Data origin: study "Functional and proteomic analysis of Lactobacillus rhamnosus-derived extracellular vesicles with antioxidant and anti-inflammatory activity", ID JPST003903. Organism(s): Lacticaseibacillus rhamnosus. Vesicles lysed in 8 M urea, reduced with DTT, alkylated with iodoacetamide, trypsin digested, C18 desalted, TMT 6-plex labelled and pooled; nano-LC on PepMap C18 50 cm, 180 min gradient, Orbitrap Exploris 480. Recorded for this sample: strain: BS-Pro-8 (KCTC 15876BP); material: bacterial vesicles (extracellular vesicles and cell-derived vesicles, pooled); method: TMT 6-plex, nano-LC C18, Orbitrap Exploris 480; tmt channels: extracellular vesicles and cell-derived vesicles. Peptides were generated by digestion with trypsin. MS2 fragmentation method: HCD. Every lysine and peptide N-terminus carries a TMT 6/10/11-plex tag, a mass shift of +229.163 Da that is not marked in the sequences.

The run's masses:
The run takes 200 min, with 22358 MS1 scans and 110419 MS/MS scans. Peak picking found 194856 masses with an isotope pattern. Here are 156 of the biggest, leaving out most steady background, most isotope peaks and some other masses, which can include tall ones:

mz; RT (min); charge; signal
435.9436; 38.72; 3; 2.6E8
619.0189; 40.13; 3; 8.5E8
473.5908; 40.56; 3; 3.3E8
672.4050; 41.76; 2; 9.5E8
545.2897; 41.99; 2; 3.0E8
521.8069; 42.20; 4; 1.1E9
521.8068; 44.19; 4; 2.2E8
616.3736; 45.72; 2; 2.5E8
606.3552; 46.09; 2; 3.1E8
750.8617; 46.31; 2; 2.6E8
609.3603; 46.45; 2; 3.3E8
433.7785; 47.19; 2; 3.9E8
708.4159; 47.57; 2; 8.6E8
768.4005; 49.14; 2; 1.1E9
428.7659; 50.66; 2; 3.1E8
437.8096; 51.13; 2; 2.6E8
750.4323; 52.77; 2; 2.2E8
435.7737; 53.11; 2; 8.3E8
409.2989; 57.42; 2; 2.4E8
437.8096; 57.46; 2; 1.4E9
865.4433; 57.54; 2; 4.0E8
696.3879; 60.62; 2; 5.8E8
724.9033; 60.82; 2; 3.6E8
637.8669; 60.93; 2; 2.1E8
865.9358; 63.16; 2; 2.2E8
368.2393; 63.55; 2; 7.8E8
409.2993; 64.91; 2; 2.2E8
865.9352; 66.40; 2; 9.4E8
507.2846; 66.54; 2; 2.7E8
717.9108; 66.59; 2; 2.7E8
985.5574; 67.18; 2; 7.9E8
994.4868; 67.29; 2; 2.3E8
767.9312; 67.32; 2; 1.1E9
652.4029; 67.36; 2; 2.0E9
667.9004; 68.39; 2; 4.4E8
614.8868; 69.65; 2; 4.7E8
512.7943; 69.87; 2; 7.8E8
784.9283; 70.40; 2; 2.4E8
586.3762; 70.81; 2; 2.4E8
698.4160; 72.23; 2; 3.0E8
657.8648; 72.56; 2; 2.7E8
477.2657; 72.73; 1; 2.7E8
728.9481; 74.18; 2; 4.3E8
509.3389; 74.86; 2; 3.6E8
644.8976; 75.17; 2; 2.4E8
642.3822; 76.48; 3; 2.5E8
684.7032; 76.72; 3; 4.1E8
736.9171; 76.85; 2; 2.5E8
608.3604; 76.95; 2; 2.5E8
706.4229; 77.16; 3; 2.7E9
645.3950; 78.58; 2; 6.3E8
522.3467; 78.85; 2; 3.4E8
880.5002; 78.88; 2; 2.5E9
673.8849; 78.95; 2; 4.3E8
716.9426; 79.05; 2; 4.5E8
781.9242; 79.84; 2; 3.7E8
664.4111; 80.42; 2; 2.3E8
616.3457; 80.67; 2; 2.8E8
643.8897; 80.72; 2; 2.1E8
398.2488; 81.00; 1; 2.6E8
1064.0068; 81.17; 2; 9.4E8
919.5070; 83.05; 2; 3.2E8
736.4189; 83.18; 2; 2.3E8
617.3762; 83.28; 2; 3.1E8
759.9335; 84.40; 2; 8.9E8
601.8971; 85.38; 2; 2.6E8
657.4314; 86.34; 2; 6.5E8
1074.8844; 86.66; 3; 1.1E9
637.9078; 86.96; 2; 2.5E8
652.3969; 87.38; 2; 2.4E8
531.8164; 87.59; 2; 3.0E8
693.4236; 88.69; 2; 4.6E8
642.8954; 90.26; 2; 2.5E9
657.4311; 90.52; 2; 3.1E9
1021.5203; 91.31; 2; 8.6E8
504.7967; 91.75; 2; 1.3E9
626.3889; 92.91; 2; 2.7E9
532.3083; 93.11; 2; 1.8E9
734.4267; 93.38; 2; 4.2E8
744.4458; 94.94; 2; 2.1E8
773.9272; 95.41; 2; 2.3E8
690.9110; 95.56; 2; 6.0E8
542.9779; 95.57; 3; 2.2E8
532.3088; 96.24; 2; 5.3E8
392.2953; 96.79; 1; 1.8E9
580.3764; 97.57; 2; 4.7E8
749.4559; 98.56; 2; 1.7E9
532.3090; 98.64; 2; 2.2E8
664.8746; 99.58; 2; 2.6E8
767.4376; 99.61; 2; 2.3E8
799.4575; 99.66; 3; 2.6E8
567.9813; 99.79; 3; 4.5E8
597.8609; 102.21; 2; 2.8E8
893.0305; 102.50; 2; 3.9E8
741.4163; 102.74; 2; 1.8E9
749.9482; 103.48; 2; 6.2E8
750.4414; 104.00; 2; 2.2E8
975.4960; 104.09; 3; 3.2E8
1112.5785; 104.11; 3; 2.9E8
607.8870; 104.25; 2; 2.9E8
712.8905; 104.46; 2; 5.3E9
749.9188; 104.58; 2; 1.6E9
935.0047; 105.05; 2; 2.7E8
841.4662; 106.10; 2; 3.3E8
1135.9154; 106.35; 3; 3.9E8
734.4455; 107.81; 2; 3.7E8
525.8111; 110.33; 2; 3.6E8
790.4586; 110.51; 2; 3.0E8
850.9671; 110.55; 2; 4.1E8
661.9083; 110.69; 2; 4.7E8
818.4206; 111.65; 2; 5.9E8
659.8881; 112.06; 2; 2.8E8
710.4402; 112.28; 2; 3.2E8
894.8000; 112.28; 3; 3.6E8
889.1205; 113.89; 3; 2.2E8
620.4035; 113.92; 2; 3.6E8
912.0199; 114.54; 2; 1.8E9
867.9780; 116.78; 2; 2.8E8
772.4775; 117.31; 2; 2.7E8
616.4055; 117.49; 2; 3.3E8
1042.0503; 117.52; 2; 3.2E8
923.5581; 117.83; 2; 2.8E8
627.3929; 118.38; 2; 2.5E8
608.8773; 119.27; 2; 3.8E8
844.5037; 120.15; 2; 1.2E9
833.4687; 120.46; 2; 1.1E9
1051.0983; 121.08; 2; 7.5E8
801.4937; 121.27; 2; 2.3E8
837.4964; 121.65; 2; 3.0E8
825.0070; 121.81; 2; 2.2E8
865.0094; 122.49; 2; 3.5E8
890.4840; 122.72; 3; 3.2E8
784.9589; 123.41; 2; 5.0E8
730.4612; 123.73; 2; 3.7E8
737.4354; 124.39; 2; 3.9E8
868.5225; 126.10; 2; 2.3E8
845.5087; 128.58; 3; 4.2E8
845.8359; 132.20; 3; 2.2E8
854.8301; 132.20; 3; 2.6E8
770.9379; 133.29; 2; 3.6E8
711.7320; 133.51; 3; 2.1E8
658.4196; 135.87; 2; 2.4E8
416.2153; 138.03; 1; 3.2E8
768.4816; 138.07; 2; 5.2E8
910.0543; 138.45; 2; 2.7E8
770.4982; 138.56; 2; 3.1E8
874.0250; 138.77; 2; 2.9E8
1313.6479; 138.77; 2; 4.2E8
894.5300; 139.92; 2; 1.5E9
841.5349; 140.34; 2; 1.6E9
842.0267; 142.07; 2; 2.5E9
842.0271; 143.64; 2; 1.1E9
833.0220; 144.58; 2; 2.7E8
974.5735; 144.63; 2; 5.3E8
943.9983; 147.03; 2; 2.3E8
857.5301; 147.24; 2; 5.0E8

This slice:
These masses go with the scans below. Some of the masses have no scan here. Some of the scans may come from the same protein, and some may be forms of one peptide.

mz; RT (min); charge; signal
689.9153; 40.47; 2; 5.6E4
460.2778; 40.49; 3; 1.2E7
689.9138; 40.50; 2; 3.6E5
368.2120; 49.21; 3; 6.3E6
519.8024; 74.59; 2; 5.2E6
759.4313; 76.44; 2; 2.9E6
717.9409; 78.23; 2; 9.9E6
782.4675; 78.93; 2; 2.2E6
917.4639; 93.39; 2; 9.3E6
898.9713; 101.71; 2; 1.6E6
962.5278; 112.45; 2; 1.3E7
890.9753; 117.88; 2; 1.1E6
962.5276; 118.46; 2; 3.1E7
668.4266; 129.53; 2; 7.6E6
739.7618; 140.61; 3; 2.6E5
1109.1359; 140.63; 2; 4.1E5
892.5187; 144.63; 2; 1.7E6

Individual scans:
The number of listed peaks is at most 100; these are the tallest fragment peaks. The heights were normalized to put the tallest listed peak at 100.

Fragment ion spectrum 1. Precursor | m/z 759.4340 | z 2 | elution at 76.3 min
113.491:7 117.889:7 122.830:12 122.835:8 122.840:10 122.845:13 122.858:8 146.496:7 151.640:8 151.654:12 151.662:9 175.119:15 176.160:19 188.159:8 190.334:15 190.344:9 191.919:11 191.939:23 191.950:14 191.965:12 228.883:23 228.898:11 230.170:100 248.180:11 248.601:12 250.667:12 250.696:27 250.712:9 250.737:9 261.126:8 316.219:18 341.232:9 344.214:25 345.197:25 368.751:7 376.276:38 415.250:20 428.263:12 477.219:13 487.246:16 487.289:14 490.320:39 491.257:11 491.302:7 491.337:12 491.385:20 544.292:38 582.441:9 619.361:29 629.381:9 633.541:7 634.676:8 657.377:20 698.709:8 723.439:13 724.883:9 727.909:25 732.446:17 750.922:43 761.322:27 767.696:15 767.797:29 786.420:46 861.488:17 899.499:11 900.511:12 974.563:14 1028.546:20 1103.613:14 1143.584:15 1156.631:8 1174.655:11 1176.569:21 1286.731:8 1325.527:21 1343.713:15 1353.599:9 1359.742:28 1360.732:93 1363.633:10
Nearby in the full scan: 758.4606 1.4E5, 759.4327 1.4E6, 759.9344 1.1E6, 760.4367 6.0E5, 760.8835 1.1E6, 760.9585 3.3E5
Interpretation: NAELEIENK
Confidence in the match: 99%
Close rivals: none
Protein: Replication initiation control protein YabA (yabA, A0A0E3CQB1)
Matched peaks: intact tag = 230.170, a1 = 316.219, b1 = 344.214, y1 = 376.276, b2 = 415.250, y2 = 490.320, b3 = 544.292, y3 = 619.361, a4 = 629.381, b4 = 657.377, y4 = 732.446, prec-NH3++ = 750.922, b5 = 786.420, y5 = 861.488, b6 = 899.499, y6 = 974.563, b7 = 1028.546, y7 = 1103.613, y8-H2O = 1156.631, y8 = 1174.655

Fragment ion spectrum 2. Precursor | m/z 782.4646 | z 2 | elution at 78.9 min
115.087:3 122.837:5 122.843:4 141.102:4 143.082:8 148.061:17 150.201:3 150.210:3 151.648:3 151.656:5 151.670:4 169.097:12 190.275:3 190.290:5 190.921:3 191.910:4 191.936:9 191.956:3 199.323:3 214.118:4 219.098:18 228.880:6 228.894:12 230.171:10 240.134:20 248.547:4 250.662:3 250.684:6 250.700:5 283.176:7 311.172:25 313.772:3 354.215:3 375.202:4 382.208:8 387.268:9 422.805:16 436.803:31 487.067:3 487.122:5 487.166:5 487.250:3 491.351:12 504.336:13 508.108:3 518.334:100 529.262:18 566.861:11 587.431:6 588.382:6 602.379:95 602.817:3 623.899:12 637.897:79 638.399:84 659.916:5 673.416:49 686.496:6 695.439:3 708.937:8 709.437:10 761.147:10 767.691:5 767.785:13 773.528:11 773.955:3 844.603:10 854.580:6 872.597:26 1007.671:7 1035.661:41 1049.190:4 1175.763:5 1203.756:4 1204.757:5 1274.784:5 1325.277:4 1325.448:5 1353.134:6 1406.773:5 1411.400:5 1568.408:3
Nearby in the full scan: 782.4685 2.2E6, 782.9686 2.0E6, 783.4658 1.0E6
Interpretation: KVSVYPAAAAE
Confidence in the match: 99%
Close rivals: none
Protein: Large ribosomal subunit protein bL27 (rpmA, A0A0D6UD47)
Matched peaks: internal AA-CO = 115.087, internal PA-CO = 141.102, internal AA = 143.082, y1 = 148.061, internal PA = 169.097, internal AAA = 214.118, y2 = 219.098, intact tag = 230.171, internal PAA = 240.134, internal PAAA = 311.172, internal PAAAA = 382.208, b5++ = 518.334, y6 = 529.262, b6++ = 566.861, b1 = 587.431, b7++ = 602.379, b8++ = 637.897, b8++ 13C = 638.399, b9++ = 673.416, b2 = 686.496, b10++ = 708.937, b10++ 13C = 709.437, b3 = 773.528, prec-NH3++ = 773.955, a4 = 844.603, b4-H2O = 854.580, b4 = 872.597, a5 = 1007.671, b5 = 1035.661, a7 = 1175.763, b7 = 1203.756, b8 = 1274.784

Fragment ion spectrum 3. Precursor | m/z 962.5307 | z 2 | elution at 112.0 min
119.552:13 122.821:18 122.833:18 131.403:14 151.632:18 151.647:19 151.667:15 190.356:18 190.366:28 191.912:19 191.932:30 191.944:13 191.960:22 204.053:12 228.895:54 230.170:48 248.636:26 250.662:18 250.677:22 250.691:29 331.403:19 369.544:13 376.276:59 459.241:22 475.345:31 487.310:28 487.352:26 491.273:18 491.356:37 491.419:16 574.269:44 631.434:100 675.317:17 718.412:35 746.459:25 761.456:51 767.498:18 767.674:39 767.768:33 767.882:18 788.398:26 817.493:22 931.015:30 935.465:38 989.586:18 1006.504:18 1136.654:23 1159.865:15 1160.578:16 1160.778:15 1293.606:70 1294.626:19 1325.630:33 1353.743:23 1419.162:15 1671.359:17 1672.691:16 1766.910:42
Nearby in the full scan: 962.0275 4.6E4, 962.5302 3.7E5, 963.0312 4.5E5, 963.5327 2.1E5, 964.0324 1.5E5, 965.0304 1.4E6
Interpretation: GGDDTLFATADGVVK
Confidence in the match: 99%
Close rivals: none
Protein: Large ribosomal subunit protein bL27 (rpmA, A0A0D6UD47)
Matched peaks: intact tag = 230.170, y1 = 376.276, b3 = 459.241, y2 = 475.345, b4 = 574.269, y4 = 631.434, b5 = 675.317, y5 = 746.459, b6 = 788.398, y6 = 817.493, b7 = 935.465, y8 = 989.586, b8 = 1006.504, y9 = 1136.654, b10-H2O = 1160.578, b11 = 1293.606

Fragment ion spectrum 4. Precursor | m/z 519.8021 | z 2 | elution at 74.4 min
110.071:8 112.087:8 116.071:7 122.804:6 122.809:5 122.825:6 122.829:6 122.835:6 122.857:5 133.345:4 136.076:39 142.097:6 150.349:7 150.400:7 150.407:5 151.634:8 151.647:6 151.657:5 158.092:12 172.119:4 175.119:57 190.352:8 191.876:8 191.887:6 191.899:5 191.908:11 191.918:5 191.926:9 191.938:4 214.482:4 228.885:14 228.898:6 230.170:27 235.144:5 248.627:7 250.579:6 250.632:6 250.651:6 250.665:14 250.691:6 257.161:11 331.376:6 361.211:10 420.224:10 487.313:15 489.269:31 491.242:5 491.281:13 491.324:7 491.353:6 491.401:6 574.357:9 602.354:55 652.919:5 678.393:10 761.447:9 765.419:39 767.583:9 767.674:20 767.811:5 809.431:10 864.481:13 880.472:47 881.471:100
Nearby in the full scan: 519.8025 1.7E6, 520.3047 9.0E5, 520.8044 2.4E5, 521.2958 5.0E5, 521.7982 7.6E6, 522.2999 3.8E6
Interpretation: unidentified

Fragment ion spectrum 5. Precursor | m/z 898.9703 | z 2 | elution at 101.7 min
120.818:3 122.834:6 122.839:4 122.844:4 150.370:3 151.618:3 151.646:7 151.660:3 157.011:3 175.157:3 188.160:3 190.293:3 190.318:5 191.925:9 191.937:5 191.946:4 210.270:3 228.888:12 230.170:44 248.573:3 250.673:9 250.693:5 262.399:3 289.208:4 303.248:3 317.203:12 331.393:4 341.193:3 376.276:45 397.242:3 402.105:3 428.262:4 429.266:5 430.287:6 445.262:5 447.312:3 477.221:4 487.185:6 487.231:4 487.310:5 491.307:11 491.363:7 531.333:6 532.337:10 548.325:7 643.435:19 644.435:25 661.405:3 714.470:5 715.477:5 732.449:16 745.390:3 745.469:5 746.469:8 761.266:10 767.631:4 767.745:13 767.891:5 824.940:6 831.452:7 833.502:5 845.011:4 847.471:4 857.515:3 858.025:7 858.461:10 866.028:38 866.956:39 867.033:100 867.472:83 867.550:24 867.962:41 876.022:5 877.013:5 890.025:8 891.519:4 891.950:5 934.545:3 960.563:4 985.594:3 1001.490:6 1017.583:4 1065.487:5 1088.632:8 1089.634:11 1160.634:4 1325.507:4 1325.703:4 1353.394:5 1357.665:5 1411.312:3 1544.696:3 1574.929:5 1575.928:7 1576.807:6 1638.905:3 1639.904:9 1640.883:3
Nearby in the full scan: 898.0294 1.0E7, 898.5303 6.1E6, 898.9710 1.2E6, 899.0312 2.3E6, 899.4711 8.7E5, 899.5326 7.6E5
Interpretation: SQMNM[Oxidation]LDAIGDK
Confidence in the match: 50%
Close rivals: SQM[Oxidation]NMLDAIGDK [40%]
The doubt is over which residue is modified.
Protein: DUF3013 family protein (E6L36_06960, A0A508Z597)
Matched peaks under the best match: intact tag = 230.170, a1 = 289.208, b1 = 317.203, y1 = 376.276, b2 = 445.262, y2 = 491.307, y3 = 548.325, y4 = 661.405, y5 = 732.449, y6 = 847.471, y7 = 960.563, b7-CH4SO = 1001.490, b7 = 1065.487, b11-CH4SO = 1357.665
Likely also present: SLTLTSTM[Oxidation]APGIK (2+), giving b2 = 430.287, b3 = 531.333, y4 = 643.435, y5 = 714.470, b5 = 745.469

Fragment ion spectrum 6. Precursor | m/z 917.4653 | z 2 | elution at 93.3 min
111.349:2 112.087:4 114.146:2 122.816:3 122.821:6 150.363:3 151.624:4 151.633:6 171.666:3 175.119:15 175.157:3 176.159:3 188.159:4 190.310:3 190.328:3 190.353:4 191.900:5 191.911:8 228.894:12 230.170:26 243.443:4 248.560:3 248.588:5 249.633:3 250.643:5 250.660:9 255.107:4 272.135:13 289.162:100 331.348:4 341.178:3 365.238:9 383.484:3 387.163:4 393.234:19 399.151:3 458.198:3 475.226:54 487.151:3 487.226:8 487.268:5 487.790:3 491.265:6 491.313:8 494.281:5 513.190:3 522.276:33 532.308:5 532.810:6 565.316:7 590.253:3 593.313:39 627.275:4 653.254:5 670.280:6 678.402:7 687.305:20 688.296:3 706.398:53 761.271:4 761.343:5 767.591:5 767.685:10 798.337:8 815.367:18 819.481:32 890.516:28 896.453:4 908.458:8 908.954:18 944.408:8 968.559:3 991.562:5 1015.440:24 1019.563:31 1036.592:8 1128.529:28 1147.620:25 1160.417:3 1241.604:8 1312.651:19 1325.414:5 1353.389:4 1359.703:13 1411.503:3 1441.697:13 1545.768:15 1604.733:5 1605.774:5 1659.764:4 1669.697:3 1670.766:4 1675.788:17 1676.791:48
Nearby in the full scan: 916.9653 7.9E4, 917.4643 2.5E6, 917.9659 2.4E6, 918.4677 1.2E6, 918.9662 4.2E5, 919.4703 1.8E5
Interpretation: YEAILAEQPDADNR
Confidence in the match: 99%
Close rivals: none
Protein: DUF3013 family protein (E6L36_06960, A0A508Z597)
Matched peaks: immonium R-NH3 = 112.087, y1 = 175.119, intact tag = 230.170, y2-NH3 = 272.135, y2 = 289.162, a1 = 365.238, y3-NH3 = 387.163, b1 = 393.234, internal PDAD = 399.151, y4-NH3 = 458.198, y4 = 475.226, a2 = 494.281, b2 = 522.276, a3 = 565.316, y5 = 590.253, b3 = 593.313, y6-NH3 = 670.280, a4 = 678.402, y6 = 687.305, b4 = 706.398, y7-NH3 = 798.337, y7 = 815.367, b5 = 819.481, b6 = 890.516, prec-H2O++ = 908.458, prec-NH3++ = 908.954, y8 = 944.408, a7 = 991.562, y9 = 1015.440, b7 = 1019.563, y10 = 1128.529, b8 = 1147.620, y11 = 1241.604, y12 = 1312.651, b10 = 1359.703, y13 = 1441.697, b12 = 1545.768

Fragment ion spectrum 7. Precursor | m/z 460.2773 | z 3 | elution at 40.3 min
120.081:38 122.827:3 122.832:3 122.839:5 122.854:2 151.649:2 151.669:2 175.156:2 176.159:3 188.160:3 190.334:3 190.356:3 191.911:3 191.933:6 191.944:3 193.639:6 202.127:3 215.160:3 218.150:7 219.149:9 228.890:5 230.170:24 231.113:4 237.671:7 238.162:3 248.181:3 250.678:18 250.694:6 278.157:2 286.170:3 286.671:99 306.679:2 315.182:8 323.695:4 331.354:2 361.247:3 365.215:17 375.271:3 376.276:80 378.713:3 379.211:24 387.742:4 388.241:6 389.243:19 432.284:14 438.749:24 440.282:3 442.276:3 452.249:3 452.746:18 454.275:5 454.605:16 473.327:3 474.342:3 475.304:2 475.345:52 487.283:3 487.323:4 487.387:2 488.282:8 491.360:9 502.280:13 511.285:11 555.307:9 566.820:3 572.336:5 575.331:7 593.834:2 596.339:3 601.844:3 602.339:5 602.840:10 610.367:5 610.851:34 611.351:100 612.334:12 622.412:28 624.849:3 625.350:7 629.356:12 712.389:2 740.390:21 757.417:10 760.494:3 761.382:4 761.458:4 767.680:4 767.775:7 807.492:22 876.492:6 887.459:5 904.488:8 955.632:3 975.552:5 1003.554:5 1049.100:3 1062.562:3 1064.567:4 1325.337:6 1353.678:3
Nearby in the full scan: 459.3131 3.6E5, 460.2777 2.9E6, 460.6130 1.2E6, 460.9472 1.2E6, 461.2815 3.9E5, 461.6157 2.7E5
Interpretation: RADGQFVK
Confidence in the match: 99%
Close rivals: none
Protein: Large ribosomal subunit protein bL27 (rpmA, A0A0D6UD47)
Matched peaks: immonium F = 120.081, b1++ = 193.639, intact tag = 230.170, b3-NH3++ = 278.157, b3++ = 286.671, b4++ = 315.182, y1 = 376.276, b5++ = 379.211, b2-NH3 = 440.282, b6++ = 452.746, prec-H2O+++ = 454.275, prec-NH3+++ = 454.605, y2 = 475.345, y7-H2O++ = 488.282, b7++ = 502.280, b3-NH3 = 555.307, b3 = 572.336, b4-H2O = 611.351, b4-NH3 = 612.334, y3 = 622.412, b4 = 629.356, b5-NH3 = 740.390, b5 = 757.417, y5 = 807.492, a6 = 876.492, b6-NH3 = 887.459, b6 = 904.488, y7-H2O = 975.552, b7 = 1003.554

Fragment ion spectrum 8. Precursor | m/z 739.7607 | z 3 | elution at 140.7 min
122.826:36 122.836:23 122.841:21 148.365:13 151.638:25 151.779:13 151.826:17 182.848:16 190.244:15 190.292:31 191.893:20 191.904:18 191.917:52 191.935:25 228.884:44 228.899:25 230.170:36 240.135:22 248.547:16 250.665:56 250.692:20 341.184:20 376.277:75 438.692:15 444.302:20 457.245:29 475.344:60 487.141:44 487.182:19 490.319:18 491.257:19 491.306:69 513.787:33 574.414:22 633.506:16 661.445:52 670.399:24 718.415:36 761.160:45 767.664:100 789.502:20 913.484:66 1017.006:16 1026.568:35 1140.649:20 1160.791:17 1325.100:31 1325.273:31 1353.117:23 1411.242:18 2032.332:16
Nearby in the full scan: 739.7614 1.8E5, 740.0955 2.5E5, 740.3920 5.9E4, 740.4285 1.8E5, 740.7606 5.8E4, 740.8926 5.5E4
Interpretation: TLPEDQLIAMSQSVVK
Confidence in the match: 99%
Close rivals: none
Protein: Uncharacterized protein (CYJ91_10500, A0AAP8LVE7)
Matched peaks: intact tag = 230.170, y1 = 376.277, b2 = 444.302, y2 = 475.344, y3 = 574.414, y4 = 661.445, b4 = 670.399, y5 = 789.502, b6 = 913.484, b7 = 1026.568

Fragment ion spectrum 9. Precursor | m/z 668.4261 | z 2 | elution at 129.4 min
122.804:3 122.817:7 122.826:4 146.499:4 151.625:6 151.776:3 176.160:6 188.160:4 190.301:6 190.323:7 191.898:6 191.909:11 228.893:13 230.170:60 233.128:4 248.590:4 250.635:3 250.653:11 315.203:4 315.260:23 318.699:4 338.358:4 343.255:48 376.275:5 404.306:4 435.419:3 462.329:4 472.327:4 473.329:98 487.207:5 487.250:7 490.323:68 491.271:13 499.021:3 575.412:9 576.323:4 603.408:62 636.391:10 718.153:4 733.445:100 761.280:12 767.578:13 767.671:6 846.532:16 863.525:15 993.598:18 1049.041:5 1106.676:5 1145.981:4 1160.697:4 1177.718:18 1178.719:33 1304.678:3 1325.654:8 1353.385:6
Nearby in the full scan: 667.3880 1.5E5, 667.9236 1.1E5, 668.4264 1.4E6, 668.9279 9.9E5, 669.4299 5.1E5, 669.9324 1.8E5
Interpretation: IFLPYPK
Confidence in the match: 95%
Close rivals: none
Protein: DUF3013 family protein (E6L36_06960, A0A508Z597)
Matched peaks: intact tag = 230.170, a1 = 315.260, b1 = 343.255, y1 = 376.275, a2 = 462.329, y2 = 473.329, b2 = 490.323, a3 = 575.412, b3 = 603.408, y3 = 636.391, y4 = 733.445, y5 = 846.532, b5 = 863.525, y6 = 993.598

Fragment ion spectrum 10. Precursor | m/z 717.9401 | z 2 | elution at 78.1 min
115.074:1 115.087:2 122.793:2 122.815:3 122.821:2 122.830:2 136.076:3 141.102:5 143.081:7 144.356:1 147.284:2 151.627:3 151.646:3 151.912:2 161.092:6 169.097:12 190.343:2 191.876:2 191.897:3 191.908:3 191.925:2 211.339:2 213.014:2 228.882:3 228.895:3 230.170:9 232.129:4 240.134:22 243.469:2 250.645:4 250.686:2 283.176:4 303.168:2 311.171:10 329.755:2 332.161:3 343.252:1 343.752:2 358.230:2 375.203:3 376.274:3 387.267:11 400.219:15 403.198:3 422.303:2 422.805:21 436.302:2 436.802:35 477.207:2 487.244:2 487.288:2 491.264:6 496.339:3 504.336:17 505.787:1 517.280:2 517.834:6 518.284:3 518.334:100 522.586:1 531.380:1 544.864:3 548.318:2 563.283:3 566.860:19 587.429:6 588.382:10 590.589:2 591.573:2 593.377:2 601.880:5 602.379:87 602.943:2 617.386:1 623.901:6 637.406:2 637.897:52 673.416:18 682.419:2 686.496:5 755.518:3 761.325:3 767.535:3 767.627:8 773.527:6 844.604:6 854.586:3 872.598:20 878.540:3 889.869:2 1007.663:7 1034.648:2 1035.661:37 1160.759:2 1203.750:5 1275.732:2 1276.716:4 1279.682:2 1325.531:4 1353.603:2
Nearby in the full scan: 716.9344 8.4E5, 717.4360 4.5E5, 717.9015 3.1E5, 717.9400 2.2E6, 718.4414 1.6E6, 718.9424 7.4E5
Against scan 2, the neutral mass is about 129.05 Da lighter. Shared peaks include that scan's b4, b5, b5++, b6++, b7, b7++, b8++ and b9++. Shifted by that mass: scan 2's y6 to 400.219 (y5 here).
Interpretation: KVSVYPAAAA
Confidence in the match: 99%
Close rivals: none
Protein: Large ribosomal subunit protein bL27 (rpmA, A0A0D6UD47)
Matched peaks: immonium Y = 136.076, internal PA-CO = 141.102, y2-H2O = 143.081, y2 = 161.092, internal PA = 169.097, intact tag = 230.170, y3 = 232.129, internal PAA = 240.134, y4 = 303.168, internal PAAA = 311.171, internal YPA = 332.161, y5 = 400.219, internal YPAA = 403.198, b5++ = 518.334, y6 = 563.283, b6++ = 566.860, b1 = 587.429, b7-H2O++ = 593.377, b7++ = 602.379, b8++ = 637.897, b9++ = 673.416, b2 = 686.496, b3-H2O = 755.518, b3 = 773.527, a4 = 844.604, b4-H2O = 854.586, b4 = 872.598, a5 = 1007.663, b5 = 1035.661, b7 = 1203.750

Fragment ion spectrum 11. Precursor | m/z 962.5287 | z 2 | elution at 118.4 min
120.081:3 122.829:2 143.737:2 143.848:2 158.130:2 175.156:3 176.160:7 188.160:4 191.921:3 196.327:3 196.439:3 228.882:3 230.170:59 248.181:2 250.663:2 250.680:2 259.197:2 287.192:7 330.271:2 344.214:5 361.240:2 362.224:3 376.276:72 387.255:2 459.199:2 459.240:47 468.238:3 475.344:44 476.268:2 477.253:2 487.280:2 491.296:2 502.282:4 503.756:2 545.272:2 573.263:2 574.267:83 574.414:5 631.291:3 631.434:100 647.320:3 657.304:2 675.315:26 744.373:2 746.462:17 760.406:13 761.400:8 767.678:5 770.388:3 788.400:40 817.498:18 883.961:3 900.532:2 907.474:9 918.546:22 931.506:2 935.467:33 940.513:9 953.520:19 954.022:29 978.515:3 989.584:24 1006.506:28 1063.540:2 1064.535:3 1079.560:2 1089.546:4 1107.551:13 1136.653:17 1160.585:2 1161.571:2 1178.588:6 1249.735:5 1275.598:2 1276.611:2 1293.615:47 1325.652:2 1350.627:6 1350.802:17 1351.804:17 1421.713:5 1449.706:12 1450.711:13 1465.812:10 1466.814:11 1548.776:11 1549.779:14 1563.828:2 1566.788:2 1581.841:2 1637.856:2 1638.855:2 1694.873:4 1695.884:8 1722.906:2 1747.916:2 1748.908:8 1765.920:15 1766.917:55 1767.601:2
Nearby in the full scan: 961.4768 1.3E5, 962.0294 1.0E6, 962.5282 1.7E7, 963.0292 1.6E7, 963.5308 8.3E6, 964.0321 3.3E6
Same precursor as scan 3, but 6 min later. Shared peaks include that scan's b11, y1, y2, y4, y5, y6, y8 and y9.
Interpretation: GGDDTLFATADGVVK
Confidence in the match: 99%
Close rivals: none
Protein: Large ribosomal subunit protein bL27 (rpmA, A0A0D6UD47)
Matched peaks: immonium F = 120.081, intact tag = 230.170, a1 = 259.197, b1 = 287.192, b2 = 344.214, y1 = 376.276, b3 = 459.240, y2 = 475.344, b4 = 574.267, y3 = 574.414, y4 = 631.434, a5 = 647.320, b5-H2O = 657.304, b5 = 675.315, y5 = 746.462, a6 = 760.406, b6-H2O = 770.388, b6 = 788.400, y6 = 817.498, y7-H2O = 900.532, a7 = 907.474, y7 = 918.546, b7 = 935.467, prec-H2O++ = 953.520, prec-H2O++ 13C = 954.022, a8 = 978.515, y8 = 989.584, b8 = 1006.506, a9 = 1079.560, b9-H2O = 1089.546, b9 = 1107.551, y9 = 1136.653, b10-H2O = 1160.585, b10 = 1178.588, y10 = 1249.735, b11-H2O = 1275.598, b11-H2O 13C = 1276.611, b11 = 1293.615, b12 = 1350.627, a13 = 1421.713, b13 = 1449.706, b13 13C = 1450.711, y12 = 1465.812, y12 13C = 1466.814, b14 = 1548.776, b14 13C = 1549.779, y14 = 1637.856, y14 13C = 1638.855

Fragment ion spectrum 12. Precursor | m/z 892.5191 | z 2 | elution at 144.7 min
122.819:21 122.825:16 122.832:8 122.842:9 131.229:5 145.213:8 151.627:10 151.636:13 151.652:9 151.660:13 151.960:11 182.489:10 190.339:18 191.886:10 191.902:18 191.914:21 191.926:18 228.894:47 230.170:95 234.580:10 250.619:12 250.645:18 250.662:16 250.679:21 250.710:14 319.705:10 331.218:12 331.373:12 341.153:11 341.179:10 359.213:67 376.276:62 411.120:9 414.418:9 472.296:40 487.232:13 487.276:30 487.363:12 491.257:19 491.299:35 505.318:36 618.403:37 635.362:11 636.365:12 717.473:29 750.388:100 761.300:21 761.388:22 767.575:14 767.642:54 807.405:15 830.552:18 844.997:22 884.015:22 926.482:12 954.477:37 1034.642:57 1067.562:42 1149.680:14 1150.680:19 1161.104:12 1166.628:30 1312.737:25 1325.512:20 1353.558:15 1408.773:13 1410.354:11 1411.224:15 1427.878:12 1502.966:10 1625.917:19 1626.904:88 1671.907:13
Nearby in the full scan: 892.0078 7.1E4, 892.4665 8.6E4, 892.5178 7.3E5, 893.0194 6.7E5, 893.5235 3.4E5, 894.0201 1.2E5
Interpretation: ELYDGFLVLEK
Confidence in the match: 99%
Close rivals: none
Protein: Replication initiation control protein YabA (yabA, A0A0E3CQB1)
Matched peaks: intact tag = 230.170, a1 = 331.218, b1 = 359.213, y1 = 376.276, b2 = 472.296, y2 = 505.318, y3 = 618.403, b3 = 635.362, y4 = 717.473, b4 = 750.388, b5 = 807.405, y5 = 830.552, prec-NH3++ = 884.015, a6 = 926.482, b6 = 954.477, y7 = 1034.642, b7 = 1067.562, y8 = 1149.680, y8 13C = 1150.680, b8 = 1166.628, y9 = 1312.737, b10 = 1408.773

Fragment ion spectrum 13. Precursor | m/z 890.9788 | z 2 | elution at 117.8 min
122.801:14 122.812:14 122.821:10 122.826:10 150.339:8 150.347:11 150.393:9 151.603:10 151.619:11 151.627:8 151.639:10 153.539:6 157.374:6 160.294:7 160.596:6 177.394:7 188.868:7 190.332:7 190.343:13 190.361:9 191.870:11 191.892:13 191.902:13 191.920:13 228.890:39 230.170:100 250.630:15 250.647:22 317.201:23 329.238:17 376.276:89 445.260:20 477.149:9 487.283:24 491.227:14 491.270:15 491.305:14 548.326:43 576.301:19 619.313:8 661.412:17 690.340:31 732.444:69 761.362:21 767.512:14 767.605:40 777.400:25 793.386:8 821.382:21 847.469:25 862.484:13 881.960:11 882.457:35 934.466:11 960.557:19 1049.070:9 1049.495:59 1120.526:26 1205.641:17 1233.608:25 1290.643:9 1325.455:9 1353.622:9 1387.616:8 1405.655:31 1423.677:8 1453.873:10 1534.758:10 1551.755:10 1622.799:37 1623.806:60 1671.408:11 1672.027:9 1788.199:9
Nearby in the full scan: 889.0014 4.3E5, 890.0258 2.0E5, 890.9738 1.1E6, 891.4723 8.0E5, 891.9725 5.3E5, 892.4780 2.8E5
Interpretation: SQMNMLDAIGDK
Confidence in the match: 90%
Close rivals: none
Protein: DUF3013 family protein (E6L36_06960, A0A508Z597)
Matched peaks: intact tag = 230.170, b1 = 317.201, y1 = 376.276, b2 = 445.260, y2 = 491.305, y3 = 548.326, b3 = 576.301, y4 = 661.412, b4 = 690.340, y5 = 732.444, a5 = 793.386, b5 = 821.382, y6 = 847.469, prec-H2O++ = 881.960, prec-NH3++ = 882.457, b6 = 934.466, y7 = 960.557, b7 = 1049.495, b8 = 1120.526, y9 = 1205.641, b9 = 1233.608, b10 = 1290.643, b11 = 1405.655

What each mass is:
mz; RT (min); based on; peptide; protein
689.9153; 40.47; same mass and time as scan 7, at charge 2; RADGQFVK; rpmA
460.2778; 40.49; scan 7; RADGQFVK; rpmA
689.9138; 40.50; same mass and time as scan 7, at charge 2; RADGQFVK; rpmA
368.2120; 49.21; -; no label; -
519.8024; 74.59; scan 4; no label; -
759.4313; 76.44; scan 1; NAELEIENK; yabA
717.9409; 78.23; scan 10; KVSVYPAAAA; rpmA
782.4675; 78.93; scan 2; KVSVYPAAAAE; rpmA
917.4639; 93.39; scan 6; YEAILAEQPDADNR; DUF3013 family protein (A0A508Z597)
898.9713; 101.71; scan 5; SQMNM[Oxidation]LDAIGDK (site uncertain); DUF3013 family protein (A0A508Z597)
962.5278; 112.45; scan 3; GGDDTLFATADGVVK; rpmA
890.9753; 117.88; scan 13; SQMNMLDAIGDK; DUF3013 family protein (A0A508Z597)
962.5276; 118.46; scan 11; GGDDTLFATADGVVK; rpmA
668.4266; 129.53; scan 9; IFLPYPK; DUF3013 family protein (A0A508Z597)
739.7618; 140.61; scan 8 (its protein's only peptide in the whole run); TLPEDQLIAMSQSVVK; Uncharacterized protein (A0AAP8LVE7) (rests on one peptide)
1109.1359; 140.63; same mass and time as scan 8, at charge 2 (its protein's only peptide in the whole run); TLPEDQLIAMSQSVVK; Uncharacterized protein (A0AAP8LVE7) (rests on one peptide)
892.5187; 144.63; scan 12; ELYDGFLVLEK; yabA

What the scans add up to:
- Scans 1 and 12: 2 peptides of Replication initiation control protein YabA (yabA, A0A0E3CQB1). These scans cover residues 5-15 and 38-46 of its 112 residues.
- Scans 2, 3, 7, 10 and 11: 4 peptides of Large ribosomal subunit protein bL27 (rpmA, A0A0D6UD47). These scans cover residues 33-40, 62-76 and 86-96 of its 96 residues.
- Scans 5, 6, 9 and 13: 3 peptides of DUF3013 family protein (E6L36_06960, A0A508Z597). These scans cover residues 2-13 and 143-163 of its 164 residues.